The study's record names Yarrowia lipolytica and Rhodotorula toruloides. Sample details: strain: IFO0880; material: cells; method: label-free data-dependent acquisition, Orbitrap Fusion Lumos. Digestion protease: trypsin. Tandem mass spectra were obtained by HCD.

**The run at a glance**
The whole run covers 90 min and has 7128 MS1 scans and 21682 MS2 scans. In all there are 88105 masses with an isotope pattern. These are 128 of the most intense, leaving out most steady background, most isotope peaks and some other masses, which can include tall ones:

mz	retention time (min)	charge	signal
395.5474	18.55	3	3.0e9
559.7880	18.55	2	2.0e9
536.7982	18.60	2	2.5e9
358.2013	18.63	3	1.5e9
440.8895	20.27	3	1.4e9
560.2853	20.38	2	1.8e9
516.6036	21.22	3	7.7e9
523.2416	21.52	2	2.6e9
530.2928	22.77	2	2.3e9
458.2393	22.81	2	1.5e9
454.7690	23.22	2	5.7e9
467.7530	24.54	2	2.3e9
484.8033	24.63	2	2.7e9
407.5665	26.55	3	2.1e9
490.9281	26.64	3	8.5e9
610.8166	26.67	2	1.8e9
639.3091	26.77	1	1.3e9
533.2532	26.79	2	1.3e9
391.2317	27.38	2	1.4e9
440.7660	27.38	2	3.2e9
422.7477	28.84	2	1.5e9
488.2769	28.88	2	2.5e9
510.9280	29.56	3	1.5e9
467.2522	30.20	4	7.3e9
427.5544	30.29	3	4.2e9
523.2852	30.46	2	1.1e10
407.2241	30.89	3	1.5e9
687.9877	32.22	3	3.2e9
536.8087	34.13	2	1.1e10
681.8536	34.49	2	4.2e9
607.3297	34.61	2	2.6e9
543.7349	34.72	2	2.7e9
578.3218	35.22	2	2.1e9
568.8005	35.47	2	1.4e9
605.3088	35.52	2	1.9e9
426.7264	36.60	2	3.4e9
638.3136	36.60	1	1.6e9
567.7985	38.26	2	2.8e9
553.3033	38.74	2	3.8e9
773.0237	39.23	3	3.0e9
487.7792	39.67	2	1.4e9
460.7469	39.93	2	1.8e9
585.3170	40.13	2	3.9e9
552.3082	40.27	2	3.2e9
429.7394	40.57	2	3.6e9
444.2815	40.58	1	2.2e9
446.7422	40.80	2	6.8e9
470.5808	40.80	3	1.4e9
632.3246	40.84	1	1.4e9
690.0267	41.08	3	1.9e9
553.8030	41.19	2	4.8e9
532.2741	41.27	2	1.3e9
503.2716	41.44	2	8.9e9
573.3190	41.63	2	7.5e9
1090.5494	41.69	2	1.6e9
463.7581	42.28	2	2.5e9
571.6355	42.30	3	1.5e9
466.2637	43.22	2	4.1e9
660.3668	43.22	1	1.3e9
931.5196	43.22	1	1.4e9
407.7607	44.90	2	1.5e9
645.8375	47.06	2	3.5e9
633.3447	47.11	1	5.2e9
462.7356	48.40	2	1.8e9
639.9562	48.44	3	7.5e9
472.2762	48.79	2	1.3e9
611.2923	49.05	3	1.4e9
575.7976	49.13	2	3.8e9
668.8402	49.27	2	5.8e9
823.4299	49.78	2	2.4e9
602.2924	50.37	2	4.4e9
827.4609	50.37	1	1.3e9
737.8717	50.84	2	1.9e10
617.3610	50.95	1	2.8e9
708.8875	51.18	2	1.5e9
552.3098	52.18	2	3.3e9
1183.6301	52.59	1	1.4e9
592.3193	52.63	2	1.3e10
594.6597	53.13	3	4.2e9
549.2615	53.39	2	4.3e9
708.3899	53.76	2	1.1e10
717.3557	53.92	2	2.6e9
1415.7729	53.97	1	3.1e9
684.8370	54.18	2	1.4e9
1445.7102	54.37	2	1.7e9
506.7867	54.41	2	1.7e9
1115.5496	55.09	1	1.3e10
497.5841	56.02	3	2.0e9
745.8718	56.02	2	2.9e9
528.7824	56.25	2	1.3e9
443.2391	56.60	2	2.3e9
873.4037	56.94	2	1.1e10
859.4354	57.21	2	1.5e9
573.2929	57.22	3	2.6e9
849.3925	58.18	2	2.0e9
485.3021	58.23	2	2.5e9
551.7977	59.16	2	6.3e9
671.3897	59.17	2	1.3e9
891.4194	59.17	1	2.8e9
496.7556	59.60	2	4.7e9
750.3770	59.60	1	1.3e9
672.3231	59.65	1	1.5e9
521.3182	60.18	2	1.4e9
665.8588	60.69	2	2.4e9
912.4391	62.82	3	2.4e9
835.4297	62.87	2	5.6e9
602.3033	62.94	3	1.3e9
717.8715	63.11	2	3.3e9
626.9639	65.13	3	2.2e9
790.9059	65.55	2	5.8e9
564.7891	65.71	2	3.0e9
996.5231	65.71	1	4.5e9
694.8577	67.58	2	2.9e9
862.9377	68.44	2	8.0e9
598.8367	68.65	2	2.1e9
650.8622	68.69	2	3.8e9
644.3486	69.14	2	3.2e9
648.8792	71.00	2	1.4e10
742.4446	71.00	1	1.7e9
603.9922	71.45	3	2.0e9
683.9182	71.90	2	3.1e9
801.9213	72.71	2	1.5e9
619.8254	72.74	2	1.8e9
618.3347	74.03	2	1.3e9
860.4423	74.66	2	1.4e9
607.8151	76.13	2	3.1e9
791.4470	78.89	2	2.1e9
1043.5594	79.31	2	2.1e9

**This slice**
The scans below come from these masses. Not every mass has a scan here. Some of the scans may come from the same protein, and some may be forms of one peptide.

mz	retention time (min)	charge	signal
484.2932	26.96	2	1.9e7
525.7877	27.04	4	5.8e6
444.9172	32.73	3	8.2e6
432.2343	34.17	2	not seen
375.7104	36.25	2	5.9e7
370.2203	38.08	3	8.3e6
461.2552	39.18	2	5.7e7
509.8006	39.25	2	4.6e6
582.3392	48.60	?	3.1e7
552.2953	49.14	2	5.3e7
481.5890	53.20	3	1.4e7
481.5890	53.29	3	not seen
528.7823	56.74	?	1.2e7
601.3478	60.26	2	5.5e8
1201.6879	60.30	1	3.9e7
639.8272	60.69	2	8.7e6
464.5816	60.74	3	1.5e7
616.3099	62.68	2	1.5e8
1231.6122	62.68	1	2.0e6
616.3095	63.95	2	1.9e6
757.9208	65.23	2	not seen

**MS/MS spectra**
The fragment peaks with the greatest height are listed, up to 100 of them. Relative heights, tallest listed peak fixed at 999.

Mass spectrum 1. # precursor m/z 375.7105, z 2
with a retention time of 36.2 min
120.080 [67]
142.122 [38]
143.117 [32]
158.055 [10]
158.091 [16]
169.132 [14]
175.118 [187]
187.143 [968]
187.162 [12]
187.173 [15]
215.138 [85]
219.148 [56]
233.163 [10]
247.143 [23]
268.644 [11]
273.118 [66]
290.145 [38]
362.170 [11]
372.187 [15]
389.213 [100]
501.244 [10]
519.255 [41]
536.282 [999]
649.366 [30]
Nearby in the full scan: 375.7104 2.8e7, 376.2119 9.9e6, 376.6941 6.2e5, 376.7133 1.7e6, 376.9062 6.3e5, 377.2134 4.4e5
Ion assignments: no assignments
Proposed peptides: no reliable match

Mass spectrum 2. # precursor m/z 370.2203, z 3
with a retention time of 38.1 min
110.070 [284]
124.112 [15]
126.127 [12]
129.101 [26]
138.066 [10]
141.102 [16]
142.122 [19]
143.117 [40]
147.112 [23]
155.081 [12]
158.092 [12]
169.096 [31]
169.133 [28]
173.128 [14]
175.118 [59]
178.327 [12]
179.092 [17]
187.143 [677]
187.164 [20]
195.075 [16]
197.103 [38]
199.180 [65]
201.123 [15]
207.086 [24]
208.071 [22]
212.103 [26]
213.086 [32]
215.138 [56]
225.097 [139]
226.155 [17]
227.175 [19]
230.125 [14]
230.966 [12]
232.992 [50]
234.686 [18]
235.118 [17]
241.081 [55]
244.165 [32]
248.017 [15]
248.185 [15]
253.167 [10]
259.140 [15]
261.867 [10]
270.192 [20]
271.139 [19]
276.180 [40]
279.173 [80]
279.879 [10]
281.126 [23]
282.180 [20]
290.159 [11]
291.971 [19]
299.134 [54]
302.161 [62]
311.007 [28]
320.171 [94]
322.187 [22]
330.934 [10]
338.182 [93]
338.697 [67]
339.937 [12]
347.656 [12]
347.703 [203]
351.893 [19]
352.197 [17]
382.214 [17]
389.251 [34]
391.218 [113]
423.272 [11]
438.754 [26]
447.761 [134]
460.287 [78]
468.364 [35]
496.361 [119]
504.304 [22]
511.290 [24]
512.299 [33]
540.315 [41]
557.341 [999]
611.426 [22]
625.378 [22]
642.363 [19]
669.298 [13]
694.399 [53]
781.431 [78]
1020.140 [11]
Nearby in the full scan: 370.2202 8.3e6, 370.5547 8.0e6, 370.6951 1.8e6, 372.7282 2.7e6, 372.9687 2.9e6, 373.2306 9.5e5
Ion assignments: 175.118 -> y1 +R; 389.251 -> y3 +LT; 460.287 -> y4 +A; 557.341 -> y5 +P; 279.173 -> y5++; 694.399 -> y6 +H; 347.703 -> y6++; 781.431 -> y7 +S; 391.218 -> y7++; 447.761 -> y8++ +L; 504.304 -> y9++ +L; 215.138 -> b2 +TL; 158.092 -> y1-NH3; 259.140 -> y2-NH3; 540.315 -> y5-NH3; 338.697 -> y6-H2O++; 382.214 -> y7-H2O++; 438.754 -> y8-H2O++; 187.143 -> a2; 141.102 -> internal PA-CO; 169.096 -> internal PA; 173.128 -> internal LS-CO; 197.103 -> internal SH-CO; 199.180 -> internal LL-CO; 201.123 -> internal LS; 207.086 -> internal SH-H2O; 225.097 -> internal SH; 227.175 -> internal LL; 235.118 -> internal HP; 282.180 -> internal PAL; 320.171 -> internal LSH-H2O; 338.182 -> internal LSH; 110.070 -> imm H
Proposed peptides:
1. TLLSHPALTR (near certain)
From: BY PROTMAP: gi|472584903|gb|EMS22478.1| tRNA binding protein [Rhodosporidium toruloides NP11] gi|647400962|emb|CDR46849.1| RHTO0S13e02520g1_1 [Rhodosporidium toruloides] (FGENESH: predicted gene_16.162, A0A0K3CS06)

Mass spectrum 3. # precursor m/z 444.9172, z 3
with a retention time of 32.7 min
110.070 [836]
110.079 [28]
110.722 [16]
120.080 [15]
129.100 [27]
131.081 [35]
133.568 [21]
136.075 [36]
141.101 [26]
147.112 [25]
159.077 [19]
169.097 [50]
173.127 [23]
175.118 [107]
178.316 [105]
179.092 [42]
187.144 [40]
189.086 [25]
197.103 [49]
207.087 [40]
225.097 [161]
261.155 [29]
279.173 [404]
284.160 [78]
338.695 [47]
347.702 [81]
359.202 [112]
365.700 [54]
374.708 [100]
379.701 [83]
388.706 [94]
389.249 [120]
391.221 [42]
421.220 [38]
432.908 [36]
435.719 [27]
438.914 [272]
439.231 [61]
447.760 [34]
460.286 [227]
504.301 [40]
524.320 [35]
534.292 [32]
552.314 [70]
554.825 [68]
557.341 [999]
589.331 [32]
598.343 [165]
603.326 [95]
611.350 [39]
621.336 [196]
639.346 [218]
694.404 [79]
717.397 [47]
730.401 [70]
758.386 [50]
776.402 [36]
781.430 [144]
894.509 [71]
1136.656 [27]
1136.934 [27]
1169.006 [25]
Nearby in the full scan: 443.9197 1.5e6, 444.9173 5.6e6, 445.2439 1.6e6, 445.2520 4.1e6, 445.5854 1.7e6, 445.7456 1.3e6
Compared with scan 2, the neutral mass is about 224.09 Da heavier. The peaks in common include scan 2's y5, y5++, y6, y6++, y7, y7++, y8++ and y9++. Shifted by that mass: scan 2's b2 to 439.231 (b4 here).
Ion assignments: 175.118 -> y1 +R; 389.249 -> y3 +LT; 460.286 -> y4 +A; 557.341 -> y5 +P; 279.173 -> y5++; 694.404 -> y6 +H; 347.702 -> y6++; 781.430 -> y7 +S; 391.221 -> y7++; 894.509 -> y8 +L; 447.760 -> y8++; 504.301 -> y9++ +L; 554.825 -> y10++ +T; 598.343 -> y11++ +S; 225.097 -> b2 +HS; 439.231 -> b4 +TL; 552.314 -> b5 +L; 639.346 -> b6 +S; 776.402 -> b7 +H; 388.706 -> b7++; 338.695 -> y6-H2O++; 589.331 -> y11-H2O++; 207.087 -> b2-H2O; 421.220 -> b4-H2O; 621.336 -> b6-H2O; 758.386 -> b7-H2O; 379.701 -> b7-H2O++; 197.103 -> a2; 524.320 -> a5; 611.350 -> a6; 438.914 -> precursor-H2O+++; 141.101 -> internal PA-CO; 169.097 -> internal PA; 189.086 -> internal ST; 110.070 -> imm H
Proposed peptides:
1. HSTLLSHPALTR (near certain)
From: BY PROTMAP: gi|472584903|gb|EMS22478.1| tRNA binding protein [Rhodosporidium toruloides NP11] gi|647400962|emb|CDR46849.1| RHTO0S13e02520g1_1 [Rhodosporidium toruloides] (FGENESH: predicted gene_16.162, A0A0K3CS06)

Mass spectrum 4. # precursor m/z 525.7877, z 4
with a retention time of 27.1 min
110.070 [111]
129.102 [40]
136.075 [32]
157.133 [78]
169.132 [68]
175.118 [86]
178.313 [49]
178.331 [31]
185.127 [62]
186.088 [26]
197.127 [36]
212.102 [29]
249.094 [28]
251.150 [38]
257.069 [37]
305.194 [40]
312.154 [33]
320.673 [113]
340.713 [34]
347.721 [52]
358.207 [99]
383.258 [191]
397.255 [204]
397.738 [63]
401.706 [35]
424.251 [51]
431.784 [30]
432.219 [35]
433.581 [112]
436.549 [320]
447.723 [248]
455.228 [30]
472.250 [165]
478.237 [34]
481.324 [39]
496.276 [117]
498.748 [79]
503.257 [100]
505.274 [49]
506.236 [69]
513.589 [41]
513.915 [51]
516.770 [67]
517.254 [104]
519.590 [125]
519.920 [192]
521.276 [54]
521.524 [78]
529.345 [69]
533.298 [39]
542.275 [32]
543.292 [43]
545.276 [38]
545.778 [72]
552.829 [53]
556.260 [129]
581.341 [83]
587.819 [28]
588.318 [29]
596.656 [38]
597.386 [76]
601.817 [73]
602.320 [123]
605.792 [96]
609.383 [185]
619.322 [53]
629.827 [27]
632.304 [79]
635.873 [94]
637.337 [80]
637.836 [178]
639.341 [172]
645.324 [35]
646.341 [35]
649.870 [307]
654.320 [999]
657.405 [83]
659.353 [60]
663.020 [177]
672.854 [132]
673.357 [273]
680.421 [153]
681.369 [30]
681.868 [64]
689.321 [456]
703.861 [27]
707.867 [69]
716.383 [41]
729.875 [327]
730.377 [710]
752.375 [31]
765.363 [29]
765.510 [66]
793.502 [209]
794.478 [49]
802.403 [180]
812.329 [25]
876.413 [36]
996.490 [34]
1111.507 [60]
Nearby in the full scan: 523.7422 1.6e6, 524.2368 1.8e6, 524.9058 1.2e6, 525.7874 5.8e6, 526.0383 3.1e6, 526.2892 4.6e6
Ion assignments: 175.118 -> y1 +R; 432.219 -> y3 +QE; 503.257 -> y4 +A; 632.304 -> y5 +E; 689.321 -> y6 +G; 802.403 -> y7 +L; 401.706 -> y7++; 996.490 -> y9 +GH; 498.748 -> y9++; 1111.507 -> y10 +D; 556.260 -> y10++; 605.792 -> y11++ +V; 654.320 -> y12++ +P; 436.549 -> y12+++; 703.861 -> y13++ +V; 752.375 -> y14++ +P; 596.656 -> y16+++ +RK; 639.341 -> y17+++ +Q; 663.020 -> y18+++ +A; 185.127 -> b2 +LA; 597.386 -> b5 +QRK; 347.721 -> b6++ +P; 793.502 -> b7 +V; 397.255 -> b7++; 552.829 -> b10++ +PVD; 581.341 -> b11++ +G; 649.870 -> b12++ +H; 433.581 -> b12+++; 533.298 -> b15+++ +LGE; 645.324 -> y12-H2O++; 157.133 -> a2; 765.510 -> a7; 521.524 -> precursor-NH3++++; 169.132 -> internal PV-CO; 197.127 -> internal PV; 251.150 -> internal HL; 312.154 -> internal PVD; 481.324 -> internal RKPV; 506.236 -> internal PVDGH; 619.322 -> internal PVDGHL; 110.070 -> imm H
Proposed peptides:
1. LAQRKPVPVDGHLGEAQER (near certain)
From: TLC domain-domain containing protein (AAT19DRAFT_11546, A0A2S9ZVY8)

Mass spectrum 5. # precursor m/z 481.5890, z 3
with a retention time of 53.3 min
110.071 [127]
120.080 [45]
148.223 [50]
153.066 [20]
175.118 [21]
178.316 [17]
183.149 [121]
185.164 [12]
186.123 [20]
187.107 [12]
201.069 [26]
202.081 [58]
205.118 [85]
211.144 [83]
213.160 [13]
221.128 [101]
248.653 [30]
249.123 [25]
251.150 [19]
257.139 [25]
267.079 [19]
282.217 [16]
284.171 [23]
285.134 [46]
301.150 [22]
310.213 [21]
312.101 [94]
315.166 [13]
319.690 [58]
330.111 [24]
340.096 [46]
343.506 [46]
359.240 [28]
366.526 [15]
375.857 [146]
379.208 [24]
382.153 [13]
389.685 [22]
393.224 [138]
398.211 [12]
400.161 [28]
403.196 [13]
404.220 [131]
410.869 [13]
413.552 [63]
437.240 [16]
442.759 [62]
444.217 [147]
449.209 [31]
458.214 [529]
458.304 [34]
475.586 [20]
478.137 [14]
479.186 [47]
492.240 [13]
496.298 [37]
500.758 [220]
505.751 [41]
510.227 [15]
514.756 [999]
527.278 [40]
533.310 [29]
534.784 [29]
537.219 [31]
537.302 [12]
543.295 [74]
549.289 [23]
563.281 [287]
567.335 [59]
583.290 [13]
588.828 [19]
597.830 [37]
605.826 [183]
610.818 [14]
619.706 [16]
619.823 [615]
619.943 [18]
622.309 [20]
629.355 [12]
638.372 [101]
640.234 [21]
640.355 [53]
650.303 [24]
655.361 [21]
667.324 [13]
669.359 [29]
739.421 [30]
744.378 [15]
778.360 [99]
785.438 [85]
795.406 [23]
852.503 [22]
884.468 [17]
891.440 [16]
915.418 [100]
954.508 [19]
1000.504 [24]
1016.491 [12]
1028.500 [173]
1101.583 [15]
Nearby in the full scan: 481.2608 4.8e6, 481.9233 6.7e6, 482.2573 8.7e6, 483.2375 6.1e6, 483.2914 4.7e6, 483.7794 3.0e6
Ion assignments: 205.118 -> y2 +VS; 285.134 -> b2 +HF; 400.161 -> b3 +D; 537.219 -> b4 +H; 650.303 -> b5 +I; 778.360 -> b6 +Q; 389.685 -> b6++; 915.418 -> b7 +H; 458.214 -> b7++; 1028.500 -> b8 +L; 514.756 -> b8++; 563.281 -> b9++ +P; 619.823 -> b10++ +L; 669.359 -> b11++ +V; 187.107 -> y2-H2O; 382.153 -> b3-H2O; 449.209 -> b7-H2O++; 505.751 -> b8-H2O++; 610.818 -> b10-H2O++; 257.139 -> a2; 622.309 -> a5; 1000.504 -> a8; 475.586 -> precursor-H2O+++; 183.149 -> internal LP-CO; 185.164 -> internal LV-CO; 211.144 -> internal LP; 213.160 -> internal LV; 251.150 -> internal HI; 310.213 -> internal PLV; 379.208 -> internal HIQ; 110.071 -> imm H; 120.080 -> imm F
Proposed peptides:
1. HFDHIQHLPLVS (near certain)
From: BY PROTMAP: gi|472584903|gb|EMS22478.1| tRNA binding protein [Rhodosporidium toruloides NP11] gi|647400962|emb|CDR46849.1| RHTO0S13e02520g1_1 [Rhodosporidium toruloides] (FGENESH: predicted gene_16.162, A0A0K3CS06)

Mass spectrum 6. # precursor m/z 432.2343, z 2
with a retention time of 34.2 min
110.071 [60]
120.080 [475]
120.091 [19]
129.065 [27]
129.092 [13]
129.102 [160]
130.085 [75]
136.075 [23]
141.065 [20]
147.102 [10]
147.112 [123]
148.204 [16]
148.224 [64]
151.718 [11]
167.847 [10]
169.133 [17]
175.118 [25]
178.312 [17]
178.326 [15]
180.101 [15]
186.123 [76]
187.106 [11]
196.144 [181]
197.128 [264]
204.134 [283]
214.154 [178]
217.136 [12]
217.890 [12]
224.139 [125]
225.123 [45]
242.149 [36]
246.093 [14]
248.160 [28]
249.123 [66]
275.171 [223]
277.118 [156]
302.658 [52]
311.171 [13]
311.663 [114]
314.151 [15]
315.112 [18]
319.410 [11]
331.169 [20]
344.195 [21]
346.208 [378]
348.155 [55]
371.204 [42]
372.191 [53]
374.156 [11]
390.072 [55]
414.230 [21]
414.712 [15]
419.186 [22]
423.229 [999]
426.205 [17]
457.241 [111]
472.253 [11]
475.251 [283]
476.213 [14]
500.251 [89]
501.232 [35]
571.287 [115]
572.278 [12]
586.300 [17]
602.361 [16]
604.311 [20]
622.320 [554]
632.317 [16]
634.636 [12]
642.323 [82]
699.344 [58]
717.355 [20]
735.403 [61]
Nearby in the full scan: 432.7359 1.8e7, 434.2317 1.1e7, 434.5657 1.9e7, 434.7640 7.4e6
Ion assignments: 147.112 -> y1 +K; 204.134 -> y2 +G; 275.171 -> y3 +A; 346.208 -> y4 +A; 475.251 -> y5 +E; 622.320 -> y6 +F; 311.663 -> y6++; 735.403 -> y7 +L; 242.149 -> b2 +QL; 717.355 -> b7; 129.102 -> y1-H2O; 130.085 -> y1-NH3; 186.123 -> y2-H2O; 187.106 -> y2-NH3; 457.241 -> y5-H2O; 604.311 -> y6-H2O; 302.658 -> y6-H2O++; 224.139 -> b2-H2O; 225.123 -> b2-NH3; 371.204 -> b3-H2O; 372.191 -> b3-NH3; 500.251 -> b4-H2O; 501.232 -> b4-NH3; 571.287 -> b5-H2O; 642.323 -> b6-H2O; 699.344 -> b7-H2O; 214.154 -> a2; 423.229 -> precursor-H2O++; 129.065 -> internal AG; 249.123 -> internal FE-CO; 277.118 -> internal FE; 348.155 -> internal FEA; 120.080 -> imm F
Proposed peptides:
1. QLFEAAGK (near certain)
From: BY PROTMAP: gi|472584903|gb|EMS22478.1| tRNA binding protein [Rhodosporidium toruloides NP11] gi|647400962|emb|CDR46849.1| RHTO0S13e02520g1_1 [Rhodosporidium toruloides] (FGENESH: predicted gene_16.162, A0A0K3CS06)

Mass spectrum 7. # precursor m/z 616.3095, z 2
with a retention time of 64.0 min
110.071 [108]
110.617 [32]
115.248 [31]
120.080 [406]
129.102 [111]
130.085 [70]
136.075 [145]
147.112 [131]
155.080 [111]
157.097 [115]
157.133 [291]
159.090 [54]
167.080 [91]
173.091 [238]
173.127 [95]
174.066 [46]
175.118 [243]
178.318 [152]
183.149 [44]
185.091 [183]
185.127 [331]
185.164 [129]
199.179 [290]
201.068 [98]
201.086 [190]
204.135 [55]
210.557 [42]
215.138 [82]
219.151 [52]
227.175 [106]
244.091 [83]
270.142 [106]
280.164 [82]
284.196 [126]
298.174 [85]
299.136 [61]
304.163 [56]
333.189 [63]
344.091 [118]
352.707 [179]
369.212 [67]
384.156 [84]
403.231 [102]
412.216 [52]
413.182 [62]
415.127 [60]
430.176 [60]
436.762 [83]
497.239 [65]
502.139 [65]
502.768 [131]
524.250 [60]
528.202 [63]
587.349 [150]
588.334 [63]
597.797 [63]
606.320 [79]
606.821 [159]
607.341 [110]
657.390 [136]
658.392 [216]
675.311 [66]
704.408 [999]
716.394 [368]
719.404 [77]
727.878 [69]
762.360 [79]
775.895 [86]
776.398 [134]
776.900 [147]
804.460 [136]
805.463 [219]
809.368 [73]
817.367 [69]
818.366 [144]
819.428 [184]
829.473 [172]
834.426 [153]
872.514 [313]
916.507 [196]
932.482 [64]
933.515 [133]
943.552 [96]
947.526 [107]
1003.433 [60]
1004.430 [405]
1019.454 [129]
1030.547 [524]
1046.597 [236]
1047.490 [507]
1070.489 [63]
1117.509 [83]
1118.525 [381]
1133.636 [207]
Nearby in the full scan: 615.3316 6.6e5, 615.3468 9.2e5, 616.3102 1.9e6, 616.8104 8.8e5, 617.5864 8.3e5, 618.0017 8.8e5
Ion assignments: 175.118 -> y1 +R; 607.341 -> y5; 704.408 -> y6 +P; 352.707 -> y6++; 819.428 -> y7 +D; 1047.490 -> y8 +C(+125.05); 524.250 -> y8++; 1118.525 -> y9 +A; 185.127 -> b2 +IA; 413.182 -> b3 +C(+125.05); 528.202 -> b4 +D; 157.133 -> a2; 415.127 -> internal AC(+125.05)D; 136.075 -> imm Y
Proposed peptides:
1. IAC(+125.05)DPGYVLR (very likely)
From: Uncharacterized protein (FGENESH: predicted gene_14.186, A0A0K3CQP6)

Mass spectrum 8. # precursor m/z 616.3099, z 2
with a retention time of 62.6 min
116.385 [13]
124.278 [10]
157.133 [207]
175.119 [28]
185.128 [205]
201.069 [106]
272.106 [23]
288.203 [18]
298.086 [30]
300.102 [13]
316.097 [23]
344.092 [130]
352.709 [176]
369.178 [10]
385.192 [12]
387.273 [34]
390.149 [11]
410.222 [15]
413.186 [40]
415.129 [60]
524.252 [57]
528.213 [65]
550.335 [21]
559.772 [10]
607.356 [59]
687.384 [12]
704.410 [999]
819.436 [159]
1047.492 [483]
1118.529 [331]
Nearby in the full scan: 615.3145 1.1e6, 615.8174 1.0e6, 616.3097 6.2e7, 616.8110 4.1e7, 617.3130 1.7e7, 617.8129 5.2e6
The same precursor as scan 7. Shared peaks include scan 7's y1, y5, y6, y6++, y7, y8, y8++ and y9.
Ion assignments: 175.119 -> y1 +R; 288.203 -> y2 +L; 387.273 -> y3 +V; 550.335 -> y4 +Y; 607.356 -> y5 +G; 704.410 -> y6 +P; 352.709 -> y6++; 819.436 -> y7 +D; 410.222 -> y7++; 1047.492 -> y8 +C(+125.05); 524.252 -> y8++; 1118.529 -> y9 +A; 559.772 -> y9++; 185.128 -> b2 +IA; 413.186 -> b3 +C(+125.05); 528.213 -> b4 +D; 687.384 -> y6-NH3; 157.133 -> a2; 385.192 -> a3; 272.106 -> internal AC(+125.05)-CO; 300.102 -> internal AC(+125.05); 316.097 -> internal C(+125.05)D-CO; 344.092 -> internal C(+125.05)D; 415.129 -> internal AC(+125.05)D
Proposed peptides:
1. IAC(+125.05)DPGYVLR (near certain)
From: Uncharacterized protein (FGENESH: predicted gene_14.186, A0A0K3CQP6)

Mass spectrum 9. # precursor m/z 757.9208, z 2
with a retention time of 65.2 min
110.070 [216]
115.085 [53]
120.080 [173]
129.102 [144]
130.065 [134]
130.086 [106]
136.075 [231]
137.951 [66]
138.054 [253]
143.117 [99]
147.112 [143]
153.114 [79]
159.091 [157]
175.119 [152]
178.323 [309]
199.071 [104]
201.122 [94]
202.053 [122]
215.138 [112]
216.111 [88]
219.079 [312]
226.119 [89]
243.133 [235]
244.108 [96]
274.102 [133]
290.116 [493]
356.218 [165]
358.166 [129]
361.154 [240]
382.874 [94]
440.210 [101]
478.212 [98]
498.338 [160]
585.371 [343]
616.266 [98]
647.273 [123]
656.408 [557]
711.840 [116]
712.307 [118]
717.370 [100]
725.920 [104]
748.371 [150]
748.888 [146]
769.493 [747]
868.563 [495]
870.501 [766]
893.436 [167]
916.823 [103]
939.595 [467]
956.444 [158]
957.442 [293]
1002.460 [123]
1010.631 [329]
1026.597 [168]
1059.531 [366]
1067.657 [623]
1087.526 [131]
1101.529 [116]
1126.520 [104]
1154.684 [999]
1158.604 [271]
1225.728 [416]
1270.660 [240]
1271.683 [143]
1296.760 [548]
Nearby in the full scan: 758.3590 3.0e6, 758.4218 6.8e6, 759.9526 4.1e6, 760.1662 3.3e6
Ion assignments: 175.119 -> y1 +R; 498.338 -> y4 +PLI; 585.371 -> y5 +S; 656.408 -> y6 +A; 769.493 -> y7 +L; 868.563 -> y8 +V; 939.595 -> y9 +A; 1010.631 -> y10 +A; 1067.657 -> y11 +G; 1154.684 -> y12 +S; 1225.728 -> y13 +A; 1296.760 -> y14 +A; 219.079 -> b2 +AM(+15.99); 290.116 -> b3 +A; 361.154 -> b4 +A; 647.273 -> b8; 226.119 -> b3-CH4SO; 725.920 -> precursor-CH4SO++
Proposed peptides:
1. AM(+15.99)AASGAAVLASPLIR (near certain)
From: BY PROTMAP: gi|472582279|gb|EMS19971.1| 8-amino-7-oxononanoate synthase [Rhodosporidium toruloides NP11] gi|647400184|emb|CDR45444.1| RHTO0S11e00276g1_1 [Rhodosporidium toruloides] (FGENESH: predicted gene_3.8, A0A0K3CES2)

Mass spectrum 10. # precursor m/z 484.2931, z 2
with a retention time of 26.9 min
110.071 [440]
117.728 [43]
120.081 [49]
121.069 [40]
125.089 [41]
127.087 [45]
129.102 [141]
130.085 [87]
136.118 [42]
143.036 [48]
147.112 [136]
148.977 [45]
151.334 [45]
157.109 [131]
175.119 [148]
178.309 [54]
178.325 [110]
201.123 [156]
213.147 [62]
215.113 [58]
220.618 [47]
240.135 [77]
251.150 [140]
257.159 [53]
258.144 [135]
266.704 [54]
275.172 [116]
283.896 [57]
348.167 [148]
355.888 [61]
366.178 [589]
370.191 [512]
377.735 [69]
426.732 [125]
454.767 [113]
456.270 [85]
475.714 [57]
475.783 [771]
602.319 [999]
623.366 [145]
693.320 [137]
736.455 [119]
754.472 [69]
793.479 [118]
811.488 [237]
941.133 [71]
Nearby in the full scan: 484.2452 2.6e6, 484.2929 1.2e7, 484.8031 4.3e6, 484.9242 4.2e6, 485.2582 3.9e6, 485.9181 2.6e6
Ion assignments: 175.119 -> y1 +R; 754.472 -> y7; 377.735 -> y7++; 811.488 -> y8 +G; 623.366 -> b6; 736.455 -> b7 +L; 793.479 -> b8 +G; 157.109 -> y1-H2O; 215.113 -> y2-NH3; 475.783 -> precursor-NH3++
Proposed peptides:
1. RGPNVVLGR (likely)
From: Ubinuclein middle domain-containing protein (FGENESH: predicted gene_1.498, A0A0K3C7K4), if the peptide is right

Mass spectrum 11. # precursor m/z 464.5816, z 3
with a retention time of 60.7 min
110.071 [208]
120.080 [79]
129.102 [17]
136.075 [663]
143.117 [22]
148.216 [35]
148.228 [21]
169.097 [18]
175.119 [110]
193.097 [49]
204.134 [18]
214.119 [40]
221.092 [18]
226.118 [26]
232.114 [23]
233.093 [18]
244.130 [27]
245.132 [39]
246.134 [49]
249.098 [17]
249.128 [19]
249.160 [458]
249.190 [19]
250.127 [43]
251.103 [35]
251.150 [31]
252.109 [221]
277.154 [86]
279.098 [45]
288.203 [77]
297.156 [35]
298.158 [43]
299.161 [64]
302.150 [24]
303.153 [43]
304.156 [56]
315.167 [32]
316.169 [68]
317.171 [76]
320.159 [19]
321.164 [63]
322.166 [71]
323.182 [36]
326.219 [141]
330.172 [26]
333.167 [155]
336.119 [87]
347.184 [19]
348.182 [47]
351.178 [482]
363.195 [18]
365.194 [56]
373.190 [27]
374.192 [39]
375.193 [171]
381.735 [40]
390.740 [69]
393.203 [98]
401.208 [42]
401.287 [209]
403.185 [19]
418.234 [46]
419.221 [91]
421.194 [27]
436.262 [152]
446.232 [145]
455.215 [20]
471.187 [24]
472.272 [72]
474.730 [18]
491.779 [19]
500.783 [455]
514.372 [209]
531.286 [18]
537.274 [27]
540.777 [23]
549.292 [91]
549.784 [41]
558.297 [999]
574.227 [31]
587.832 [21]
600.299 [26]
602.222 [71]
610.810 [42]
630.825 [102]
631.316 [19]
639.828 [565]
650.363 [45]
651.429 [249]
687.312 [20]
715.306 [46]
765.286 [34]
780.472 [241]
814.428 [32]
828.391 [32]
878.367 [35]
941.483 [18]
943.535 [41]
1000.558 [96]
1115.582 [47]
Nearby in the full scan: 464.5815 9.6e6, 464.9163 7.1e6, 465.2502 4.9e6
Ion assignments: 175.119 -> y1 +R; 288.203 -> y2 +L; 401.287 -> y3 +L; 514.372 -> y4 +I; 651.429 -> y5 +H; 326.219 -> y5++; 780.472 -> y6 +E; 390.740 -> y6++; 943.535 -> y7 +Y; 472.272 -> y7++; 1000.558 -> y8 +G; 500.783 -> y8++; 1115.582 -> y9 +D; 558.297 -> y9++; 639.828 -> y10++ +Y; 277.154 -> b2 +LY; 878.367 -> b7; 381.735 -> y6-H2O++; 491.779 -> y8-H2O++; 549.292 -> y9-H2O++; 549.784 -> y9-NH3++; 630.825 -> y10-H2O++; 631.316 -> y10-NH3++; 249.160 -> a2; 193.097 -> internal GY-CO; 221.092 -> internal GY; 251.103 -> internal YD-CO; 251.150 -> internal HI; 279.098 -> internal YD; 336.119 -> internal YDG; 110.071 -> imm H; 136.075 -> imm Y
Proposed peptides:
1. LYDGYEHILLR (near certain)
From: Lysophospholipase (FGENESH: predicted gene_5.359, A0A0K3CDG8)

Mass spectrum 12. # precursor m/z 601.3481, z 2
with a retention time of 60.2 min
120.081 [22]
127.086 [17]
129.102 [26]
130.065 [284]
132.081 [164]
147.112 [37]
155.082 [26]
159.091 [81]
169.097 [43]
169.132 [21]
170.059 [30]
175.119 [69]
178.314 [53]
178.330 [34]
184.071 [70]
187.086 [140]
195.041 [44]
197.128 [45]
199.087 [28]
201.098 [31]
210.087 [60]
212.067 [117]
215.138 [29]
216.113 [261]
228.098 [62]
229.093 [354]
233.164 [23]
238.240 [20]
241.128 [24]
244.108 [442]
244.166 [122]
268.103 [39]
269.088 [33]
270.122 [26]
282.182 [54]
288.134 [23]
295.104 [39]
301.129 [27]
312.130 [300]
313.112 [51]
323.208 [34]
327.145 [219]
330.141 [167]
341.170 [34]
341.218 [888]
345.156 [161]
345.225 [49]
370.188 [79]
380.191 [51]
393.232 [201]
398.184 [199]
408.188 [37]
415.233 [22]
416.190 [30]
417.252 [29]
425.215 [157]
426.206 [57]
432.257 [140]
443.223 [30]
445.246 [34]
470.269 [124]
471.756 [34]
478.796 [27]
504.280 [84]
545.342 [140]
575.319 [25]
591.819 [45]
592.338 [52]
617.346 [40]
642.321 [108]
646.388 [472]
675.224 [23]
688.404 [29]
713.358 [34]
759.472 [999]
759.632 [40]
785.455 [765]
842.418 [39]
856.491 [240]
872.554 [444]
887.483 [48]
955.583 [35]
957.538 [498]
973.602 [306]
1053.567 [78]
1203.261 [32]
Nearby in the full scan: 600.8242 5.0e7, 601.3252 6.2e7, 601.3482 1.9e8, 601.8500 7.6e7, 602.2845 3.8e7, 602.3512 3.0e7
Ion assignments: 175.119 -> y1 +R; 345.225 -> y3 +AV; 432.257 -> y4 +S; 545.342 -> y5 +L; 646.388 -> y6 +T; 759.472 -> y7 +L; 872.554 -> y8 +I; 973.602 -> y9 +T; 229.093 -> b2 +NN; 330.141 -> b3 +T; 443.223 -> b4 +I; 415.233 -> y4-NH3; 955.583 -> y9-H2O; 478.796 -> y9-NH3++; 212.067 -> b2-NH3; 312.130 -> b3-H2O; 313.112 -> b3-NH3; 425.215 -> b4-H2O; 201.098 -> a2; 592.338 -> precursor-H2O++
Proposed peptides:
1. NNTILTLSAVR (near certain)
From: BY PROTMAP: gi|472587901|gb|EMS25397.1| 37S ribosomal protein [Rhodosporidium toruloides NP11] gi|647401595|emb|CDR47950.1| RHTO0S15e04082g1_1 [Rhodosporidium toruloides] (FGENESH: predicted gene_7.370, A0A0K3CEH6)

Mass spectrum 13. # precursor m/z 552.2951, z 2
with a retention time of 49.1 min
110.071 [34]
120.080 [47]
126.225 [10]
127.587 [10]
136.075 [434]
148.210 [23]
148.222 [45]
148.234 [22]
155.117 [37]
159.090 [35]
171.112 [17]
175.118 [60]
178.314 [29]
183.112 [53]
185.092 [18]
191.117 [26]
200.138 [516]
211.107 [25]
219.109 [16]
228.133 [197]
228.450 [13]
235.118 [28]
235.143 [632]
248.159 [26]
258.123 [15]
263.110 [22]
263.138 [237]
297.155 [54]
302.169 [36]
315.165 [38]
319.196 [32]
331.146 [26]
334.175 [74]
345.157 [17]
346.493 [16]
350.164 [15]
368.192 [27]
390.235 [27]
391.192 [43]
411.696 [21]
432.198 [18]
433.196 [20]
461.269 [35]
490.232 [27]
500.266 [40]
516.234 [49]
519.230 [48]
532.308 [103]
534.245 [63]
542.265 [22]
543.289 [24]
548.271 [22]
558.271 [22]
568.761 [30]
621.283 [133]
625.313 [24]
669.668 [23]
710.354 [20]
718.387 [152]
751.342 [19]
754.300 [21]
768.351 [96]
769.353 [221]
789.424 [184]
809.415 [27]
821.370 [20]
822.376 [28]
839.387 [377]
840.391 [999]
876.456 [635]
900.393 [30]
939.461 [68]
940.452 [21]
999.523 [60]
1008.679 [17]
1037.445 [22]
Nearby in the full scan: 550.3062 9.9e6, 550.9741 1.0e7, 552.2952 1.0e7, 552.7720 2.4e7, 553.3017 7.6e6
Ion assignments: 248.159 -> y2 +TK; 319.196 -> y3 +A; 390.235 -> y4 +A; 461.269 -> y5 +A; 532.308 -> y6 +A; 718.387 -> y7 +W; 789.424 -> y8 +A; 876.456 -> y9 +S; 228.133 -> b2 +NL; 315.165 -> b3 +S; 302.169 -> y3-NH3; 211.107 -> b2-NH3; 297.155 -> b3-H2O; 368.192 -> b4-H2O; 625.313 -> b6-H2O; 939.461 -> b10-H2O; 940.452 -> b10-NH3; 200.138 -> a2; 543.289 -> precursor-H2O++; 345.157 -> internal SAW; 159.090 -> imm W
Proposed peptides:
1. NLSAWAAAATK (near certain)
From: Cytoplasmic protein (AAT19DRAFT_16726, A0A2T0A457)

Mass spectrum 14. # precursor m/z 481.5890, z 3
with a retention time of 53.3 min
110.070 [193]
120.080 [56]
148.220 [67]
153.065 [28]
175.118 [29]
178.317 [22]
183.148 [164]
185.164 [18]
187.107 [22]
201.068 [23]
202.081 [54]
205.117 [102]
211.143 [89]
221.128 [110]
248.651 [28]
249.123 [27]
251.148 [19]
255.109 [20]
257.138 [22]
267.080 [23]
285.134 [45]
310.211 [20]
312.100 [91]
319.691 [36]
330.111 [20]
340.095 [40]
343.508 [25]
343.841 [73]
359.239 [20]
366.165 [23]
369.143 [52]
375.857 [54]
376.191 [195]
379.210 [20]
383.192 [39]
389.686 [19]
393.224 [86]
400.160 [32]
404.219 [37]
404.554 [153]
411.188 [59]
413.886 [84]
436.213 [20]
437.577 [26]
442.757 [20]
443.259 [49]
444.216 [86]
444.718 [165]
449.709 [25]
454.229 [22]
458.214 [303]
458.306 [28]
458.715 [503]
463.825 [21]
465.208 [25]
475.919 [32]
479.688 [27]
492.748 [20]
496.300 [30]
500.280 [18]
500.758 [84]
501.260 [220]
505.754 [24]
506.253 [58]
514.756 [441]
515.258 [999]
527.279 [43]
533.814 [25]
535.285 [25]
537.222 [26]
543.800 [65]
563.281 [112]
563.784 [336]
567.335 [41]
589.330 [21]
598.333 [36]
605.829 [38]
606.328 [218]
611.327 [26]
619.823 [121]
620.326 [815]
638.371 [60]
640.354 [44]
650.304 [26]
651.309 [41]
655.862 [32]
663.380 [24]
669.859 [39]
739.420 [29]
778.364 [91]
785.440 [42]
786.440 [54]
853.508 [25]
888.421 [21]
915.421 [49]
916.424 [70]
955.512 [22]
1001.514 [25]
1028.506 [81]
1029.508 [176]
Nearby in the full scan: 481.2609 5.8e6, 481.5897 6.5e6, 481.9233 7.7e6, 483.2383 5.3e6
The same precursor as scan 5 and at about the same time. Recurring here: scan 5's b6++, b7, b7++, b8, b8++, b9++, b10++ and y2.
Ion assignments: 205.117 -> y2 +VS; 285.134 -> b2 +HF; 400.160 -> b3 +D; 537.222 -> b4 +H; 650.304 -> b5 +I; 778.364 -> b6 +Q; 389.686 -> b6++; 915.421 -> b7 +H; 458.214 -> b7++; 1028.506 -> b8 +L; 514.756 -> b8++; 563.281 -> b9++ +P; 619.823 -> b10++ +L; 187.107 -> y2-H2O; 505.754 -> b8-H2O++; 257.138 -> a2; 475.919 -> precursor-NH3+++; 310.211 -> internal PLV; 379.210 -> internal HIQ; 110.070 -> imm H; 120.080 -> imm F
Proposed peptides:
1. HFDHIQHLPLVS (near certain)
From: BY PROTMAP: gi|472584903|gb|EMS22478.1| tRNA binding protein [Rhodosporidium toruloides NP11] gi|647400962|emb|CDR46849.1| RHTO0S13e02520g1_1 [Rhodosporidium toruloides] (FGENESH: predicted gene_16.162, A0A0K3CS06)

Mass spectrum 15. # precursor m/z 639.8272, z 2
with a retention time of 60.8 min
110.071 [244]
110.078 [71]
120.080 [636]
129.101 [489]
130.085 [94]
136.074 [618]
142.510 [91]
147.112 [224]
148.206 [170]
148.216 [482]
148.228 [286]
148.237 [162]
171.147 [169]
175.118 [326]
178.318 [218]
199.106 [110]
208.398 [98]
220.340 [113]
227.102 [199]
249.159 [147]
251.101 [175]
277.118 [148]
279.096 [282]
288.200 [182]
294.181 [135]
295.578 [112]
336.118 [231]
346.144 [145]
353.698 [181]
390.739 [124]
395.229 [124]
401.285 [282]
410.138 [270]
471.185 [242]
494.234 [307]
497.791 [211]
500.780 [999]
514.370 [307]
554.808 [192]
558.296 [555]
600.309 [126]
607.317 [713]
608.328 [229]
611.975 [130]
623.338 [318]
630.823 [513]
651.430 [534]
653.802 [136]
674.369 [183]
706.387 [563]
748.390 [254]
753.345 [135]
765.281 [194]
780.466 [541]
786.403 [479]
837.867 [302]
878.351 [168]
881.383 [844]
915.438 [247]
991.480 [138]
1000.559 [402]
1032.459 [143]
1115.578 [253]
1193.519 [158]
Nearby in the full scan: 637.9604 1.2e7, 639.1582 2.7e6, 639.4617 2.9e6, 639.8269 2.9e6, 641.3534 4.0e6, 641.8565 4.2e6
Against scan 11, this peptide measures about 113.08 Da lighter. Recurring here: that scan's y4, y5, y6, y6++, y8, y8++, y9 and y9++. Shifted by that mass: that scan's b7 to 765.281 (b6 here).
Ion assignments: 175.118 -> y1 +R; 288.200 -> y2 +L; 401.285 -> y3 +L; 514.370 -> y4 +I; 651.430 -> y5 +H; 780.466 -> y6 +E; 390.739 -> y6++; 1000.559 -> y8 +GY; 500.780 -> y8++; 1115.578 -> y9 +D; 558.296 -> y9++; 279.096 -> b2 +YD; 336.118 -> b3 +G; 765.281 -> b6 +YEH; 878.351 -> b7 +I; 251.101 -> a2; 630.823 -> precursor-H2O++; 110.071 -> imm H; 136.074 -> imm Y
Proposed peptides:
1. YDGYEHILLR (near certain)
From: Lysophospholipase (FGENESH: predicted gene_5.359, A0A0K3CDG8)

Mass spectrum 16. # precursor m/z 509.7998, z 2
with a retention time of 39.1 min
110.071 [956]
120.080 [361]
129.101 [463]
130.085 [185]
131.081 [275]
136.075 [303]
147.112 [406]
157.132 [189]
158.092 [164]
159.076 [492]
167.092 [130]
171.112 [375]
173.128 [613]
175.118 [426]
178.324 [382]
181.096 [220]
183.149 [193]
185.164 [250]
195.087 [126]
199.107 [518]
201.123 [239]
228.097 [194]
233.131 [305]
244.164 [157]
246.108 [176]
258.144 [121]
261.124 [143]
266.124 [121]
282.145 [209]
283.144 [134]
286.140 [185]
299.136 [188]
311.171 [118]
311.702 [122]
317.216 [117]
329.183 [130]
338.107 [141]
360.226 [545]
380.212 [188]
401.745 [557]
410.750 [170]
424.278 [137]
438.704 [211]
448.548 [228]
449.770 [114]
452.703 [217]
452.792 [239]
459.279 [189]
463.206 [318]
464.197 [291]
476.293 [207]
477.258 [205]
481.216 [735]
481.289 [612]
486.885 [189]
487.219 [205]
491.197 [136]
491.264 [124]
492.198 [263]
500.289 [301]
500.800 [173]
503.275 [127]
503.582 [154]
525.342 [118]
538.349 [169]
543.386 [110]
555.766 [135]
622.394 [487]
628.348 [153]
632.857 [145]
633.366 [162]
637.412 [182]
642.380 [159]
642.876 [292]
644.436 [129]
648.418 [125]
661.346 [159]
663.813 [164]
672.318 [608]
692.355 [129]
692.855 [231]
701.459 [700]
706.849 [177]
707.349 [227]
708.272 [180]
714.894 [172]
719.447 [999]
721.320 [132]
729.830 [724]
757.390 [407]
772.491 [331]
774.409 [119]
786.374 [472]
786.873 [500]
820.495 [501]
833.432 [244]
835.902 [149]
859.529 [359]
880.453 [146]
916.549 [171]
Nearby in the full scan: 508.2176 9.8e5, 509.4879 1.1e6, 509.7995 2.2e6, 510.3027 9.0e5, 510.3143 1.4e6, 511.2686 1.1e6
Ion assignments: 147.112 -> y1 +K; 244.164 -> y2 +P; 525.342 -> y5 +PLA; 622.394 -> y6 +P; 311.702 -> y6++; 719.447 -> y7 +P; 360.226 -> y7++; 820.495 -> y8 +T; 410.750 -> y8++; 459.279 -> y9++ +P; 199.107 -> b2 +TP; 129.101 -> y1-H2O; 130.085 -> y1-NH3; 401.745 -> y8-H2O++; 181.096 -> b2-H2O; 282.145 -> b3-H2O; 171.112 -> a2; 500.800 -> precursor-H2O++
Proposed peptides:
1. TPTPPPLAPK (very likely)
From: Ubinuclein middle domain-containing protein (FGENESH: predicted gene_1.498, A0A0K3C7K4)

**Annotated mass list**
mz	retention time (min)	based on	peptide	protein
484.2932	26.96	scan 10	RGPNVVLGR (uncertain)	Ubinuclein middle domain-containing protein (A0A0K3C7K4), if the peptide is right
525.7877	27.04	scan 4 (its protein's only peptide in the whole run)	LAQRKPVPVDGHLGEAQER	TLC domain-domain containing protein (A0A2S9ZVY8) (rests on one peptide)
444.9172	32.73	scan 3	HSTLLSHPALTR	BY PROTMAP: gi|472584903|gb|EMS22478.1| tRNA binding protein [Rhodosporidium toruloides NP11] gi|647400962|emb|CDR46849.1| RHTO0S13e02520g1_1 [Rhodosporidium toruloides] (A0A0K3CS06)
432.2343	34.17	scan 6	QLFEAAGK	BY PROTMAP: gi|472584903|gb|EMS22478.1| tRNA binding protein [Rhodosporidium toruloides NP11] gi|647400962|emb|CDR46849.1| RHTO0S13e02520g1_1 [Rhodosporidium toruloides] (A0A0K3CS06)
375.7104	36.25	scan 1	unassigned	-
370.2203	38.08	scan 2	TLLSHPALTR	BY PROTMAP: gi|472584903|gb|EMS22478.1| tRNA binding protein [Rhodosporidium toruloides NP11] gi|647400962|emb|CDR46849.1| RHTO0S13e02520g1_1 [Rhodosporidium toruloides] (A0A0K3CS06)
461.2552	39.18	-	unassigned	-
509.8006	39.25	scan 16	TPTPPPLAPK	Ubinuclein middle domain-containing protein (A0A0K3C7K4)
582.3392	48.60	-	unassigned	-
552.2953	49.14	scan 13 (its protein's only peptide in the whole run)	NLSAWAAAATK	Cytoplasmic protein (A0A2T0A457) (rests on one peptide)
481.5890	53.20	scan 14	HFDHIQHLPLVS	BY PROTMAP: gi|472584903|gb|EMS22478.1| tRNA binding protein [Rhodosporidium toruloides NP11] gi|647400962|emb|CDR46849.1| RHTO0S13e02520g1_1 [Rhodosporidium toruloides] (A0A0K3CS06)
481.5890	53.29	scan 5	HFDHIQHLPLVS	BY PROTMAP: gi|472584903|gb|EMS22478.1| tRNA binding protein [Rhodosporidium toruloides NP11] gi|647400962|emb|CDR46849.1| RHTO0S13e02520g1_1 [Rhodosporidium toruloides] (A0A0K3CS06)
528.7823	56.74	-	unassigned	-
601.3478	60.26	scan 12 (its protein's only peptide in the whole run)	NNTILTLSAVR	BY PROTMAP: gi|472587901|gb|EMS25397.1| 37S ribosomal protein [Rhodosporidium toruloides NP11] gi|647401595|emb|CDR47950.1| RHTO0S15e04082g1_1 [Rhodosporidium toruloides] (A0A0K3CEH6) (rests on one peptide)
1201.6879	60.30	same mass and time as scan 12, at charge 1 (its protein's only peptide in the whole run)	NNTILTLSAVR	BY PROTMAP: gi|472587901|gb|EMS25397.1| 37S ribosomal protein [Rhodosporidium toruloides NP11] gi|647401595|emb|CDR47950.1| RHTO0S15e04082g1_1 [Rhodosporidium toruloides] (A0A0K3CEH6) (rests on one peptide)
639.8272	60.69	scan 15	YDGYEHILLR	Lysophospholipase (A0A0K3CDG8)
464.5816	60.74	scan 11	LYDGYEHILLR	Lysophospholipase (A0A0K3CDG8)
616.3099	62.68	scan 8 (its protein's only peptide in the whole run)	IAC(+125.05)DPGYVLR	Uncharacterized protein (A0A0K3CQP6) (rests on one peptide)
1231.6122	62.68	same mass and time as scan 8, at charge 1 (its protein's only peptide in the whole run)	IAC(+125.05)DPGYVLR	Uncharacterized protein (A0A0K3CQP6) (rests on one peptide)
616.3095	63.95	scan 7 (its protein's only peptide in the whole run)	IAC(+125.05)DPGYVLR	Uncharacterized protein (A0A0K3CQP6) (rests on one peptide)
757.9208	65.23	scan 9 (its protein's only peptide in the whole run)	AM(+15.99)AASGAAVLASPLIR	BY PROTMAP: gi|472582279|gb|EMS19971.1| 8-amino-7-oxononanoate synthase [Rhodosporidium toruloides NP11] gi|647400184|emb|CDR45444.1| RHTO0S11e00276g1_1 [Rhodosporidium toruloides] (A0A0K3CES2) (rests on one peptide)

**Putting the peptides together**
- Scans 2, 3, 5, 6 and 14: 4 peptides of BY PROTMAP: gi|472584903|gb|EMS22478.1| tRNA binding protein [Rhodosporidium toruloides NP11] gi|647400962|emb|CDR46849.1| RHTO0S13e02520g1_1 [Rhodosporidium toruloides] (FGENESH: predicted gene_16.162, A0A0K3CS06). These scans cover residues 57-64 and 135-158 of its 432 residues.
- Scans 11 and 15: 2 peptides of Lysophospholipase (FGENESH: predicted gene_5.359, A0A0K3CDG8). These scans cover residues 339-349 of its 374 residues.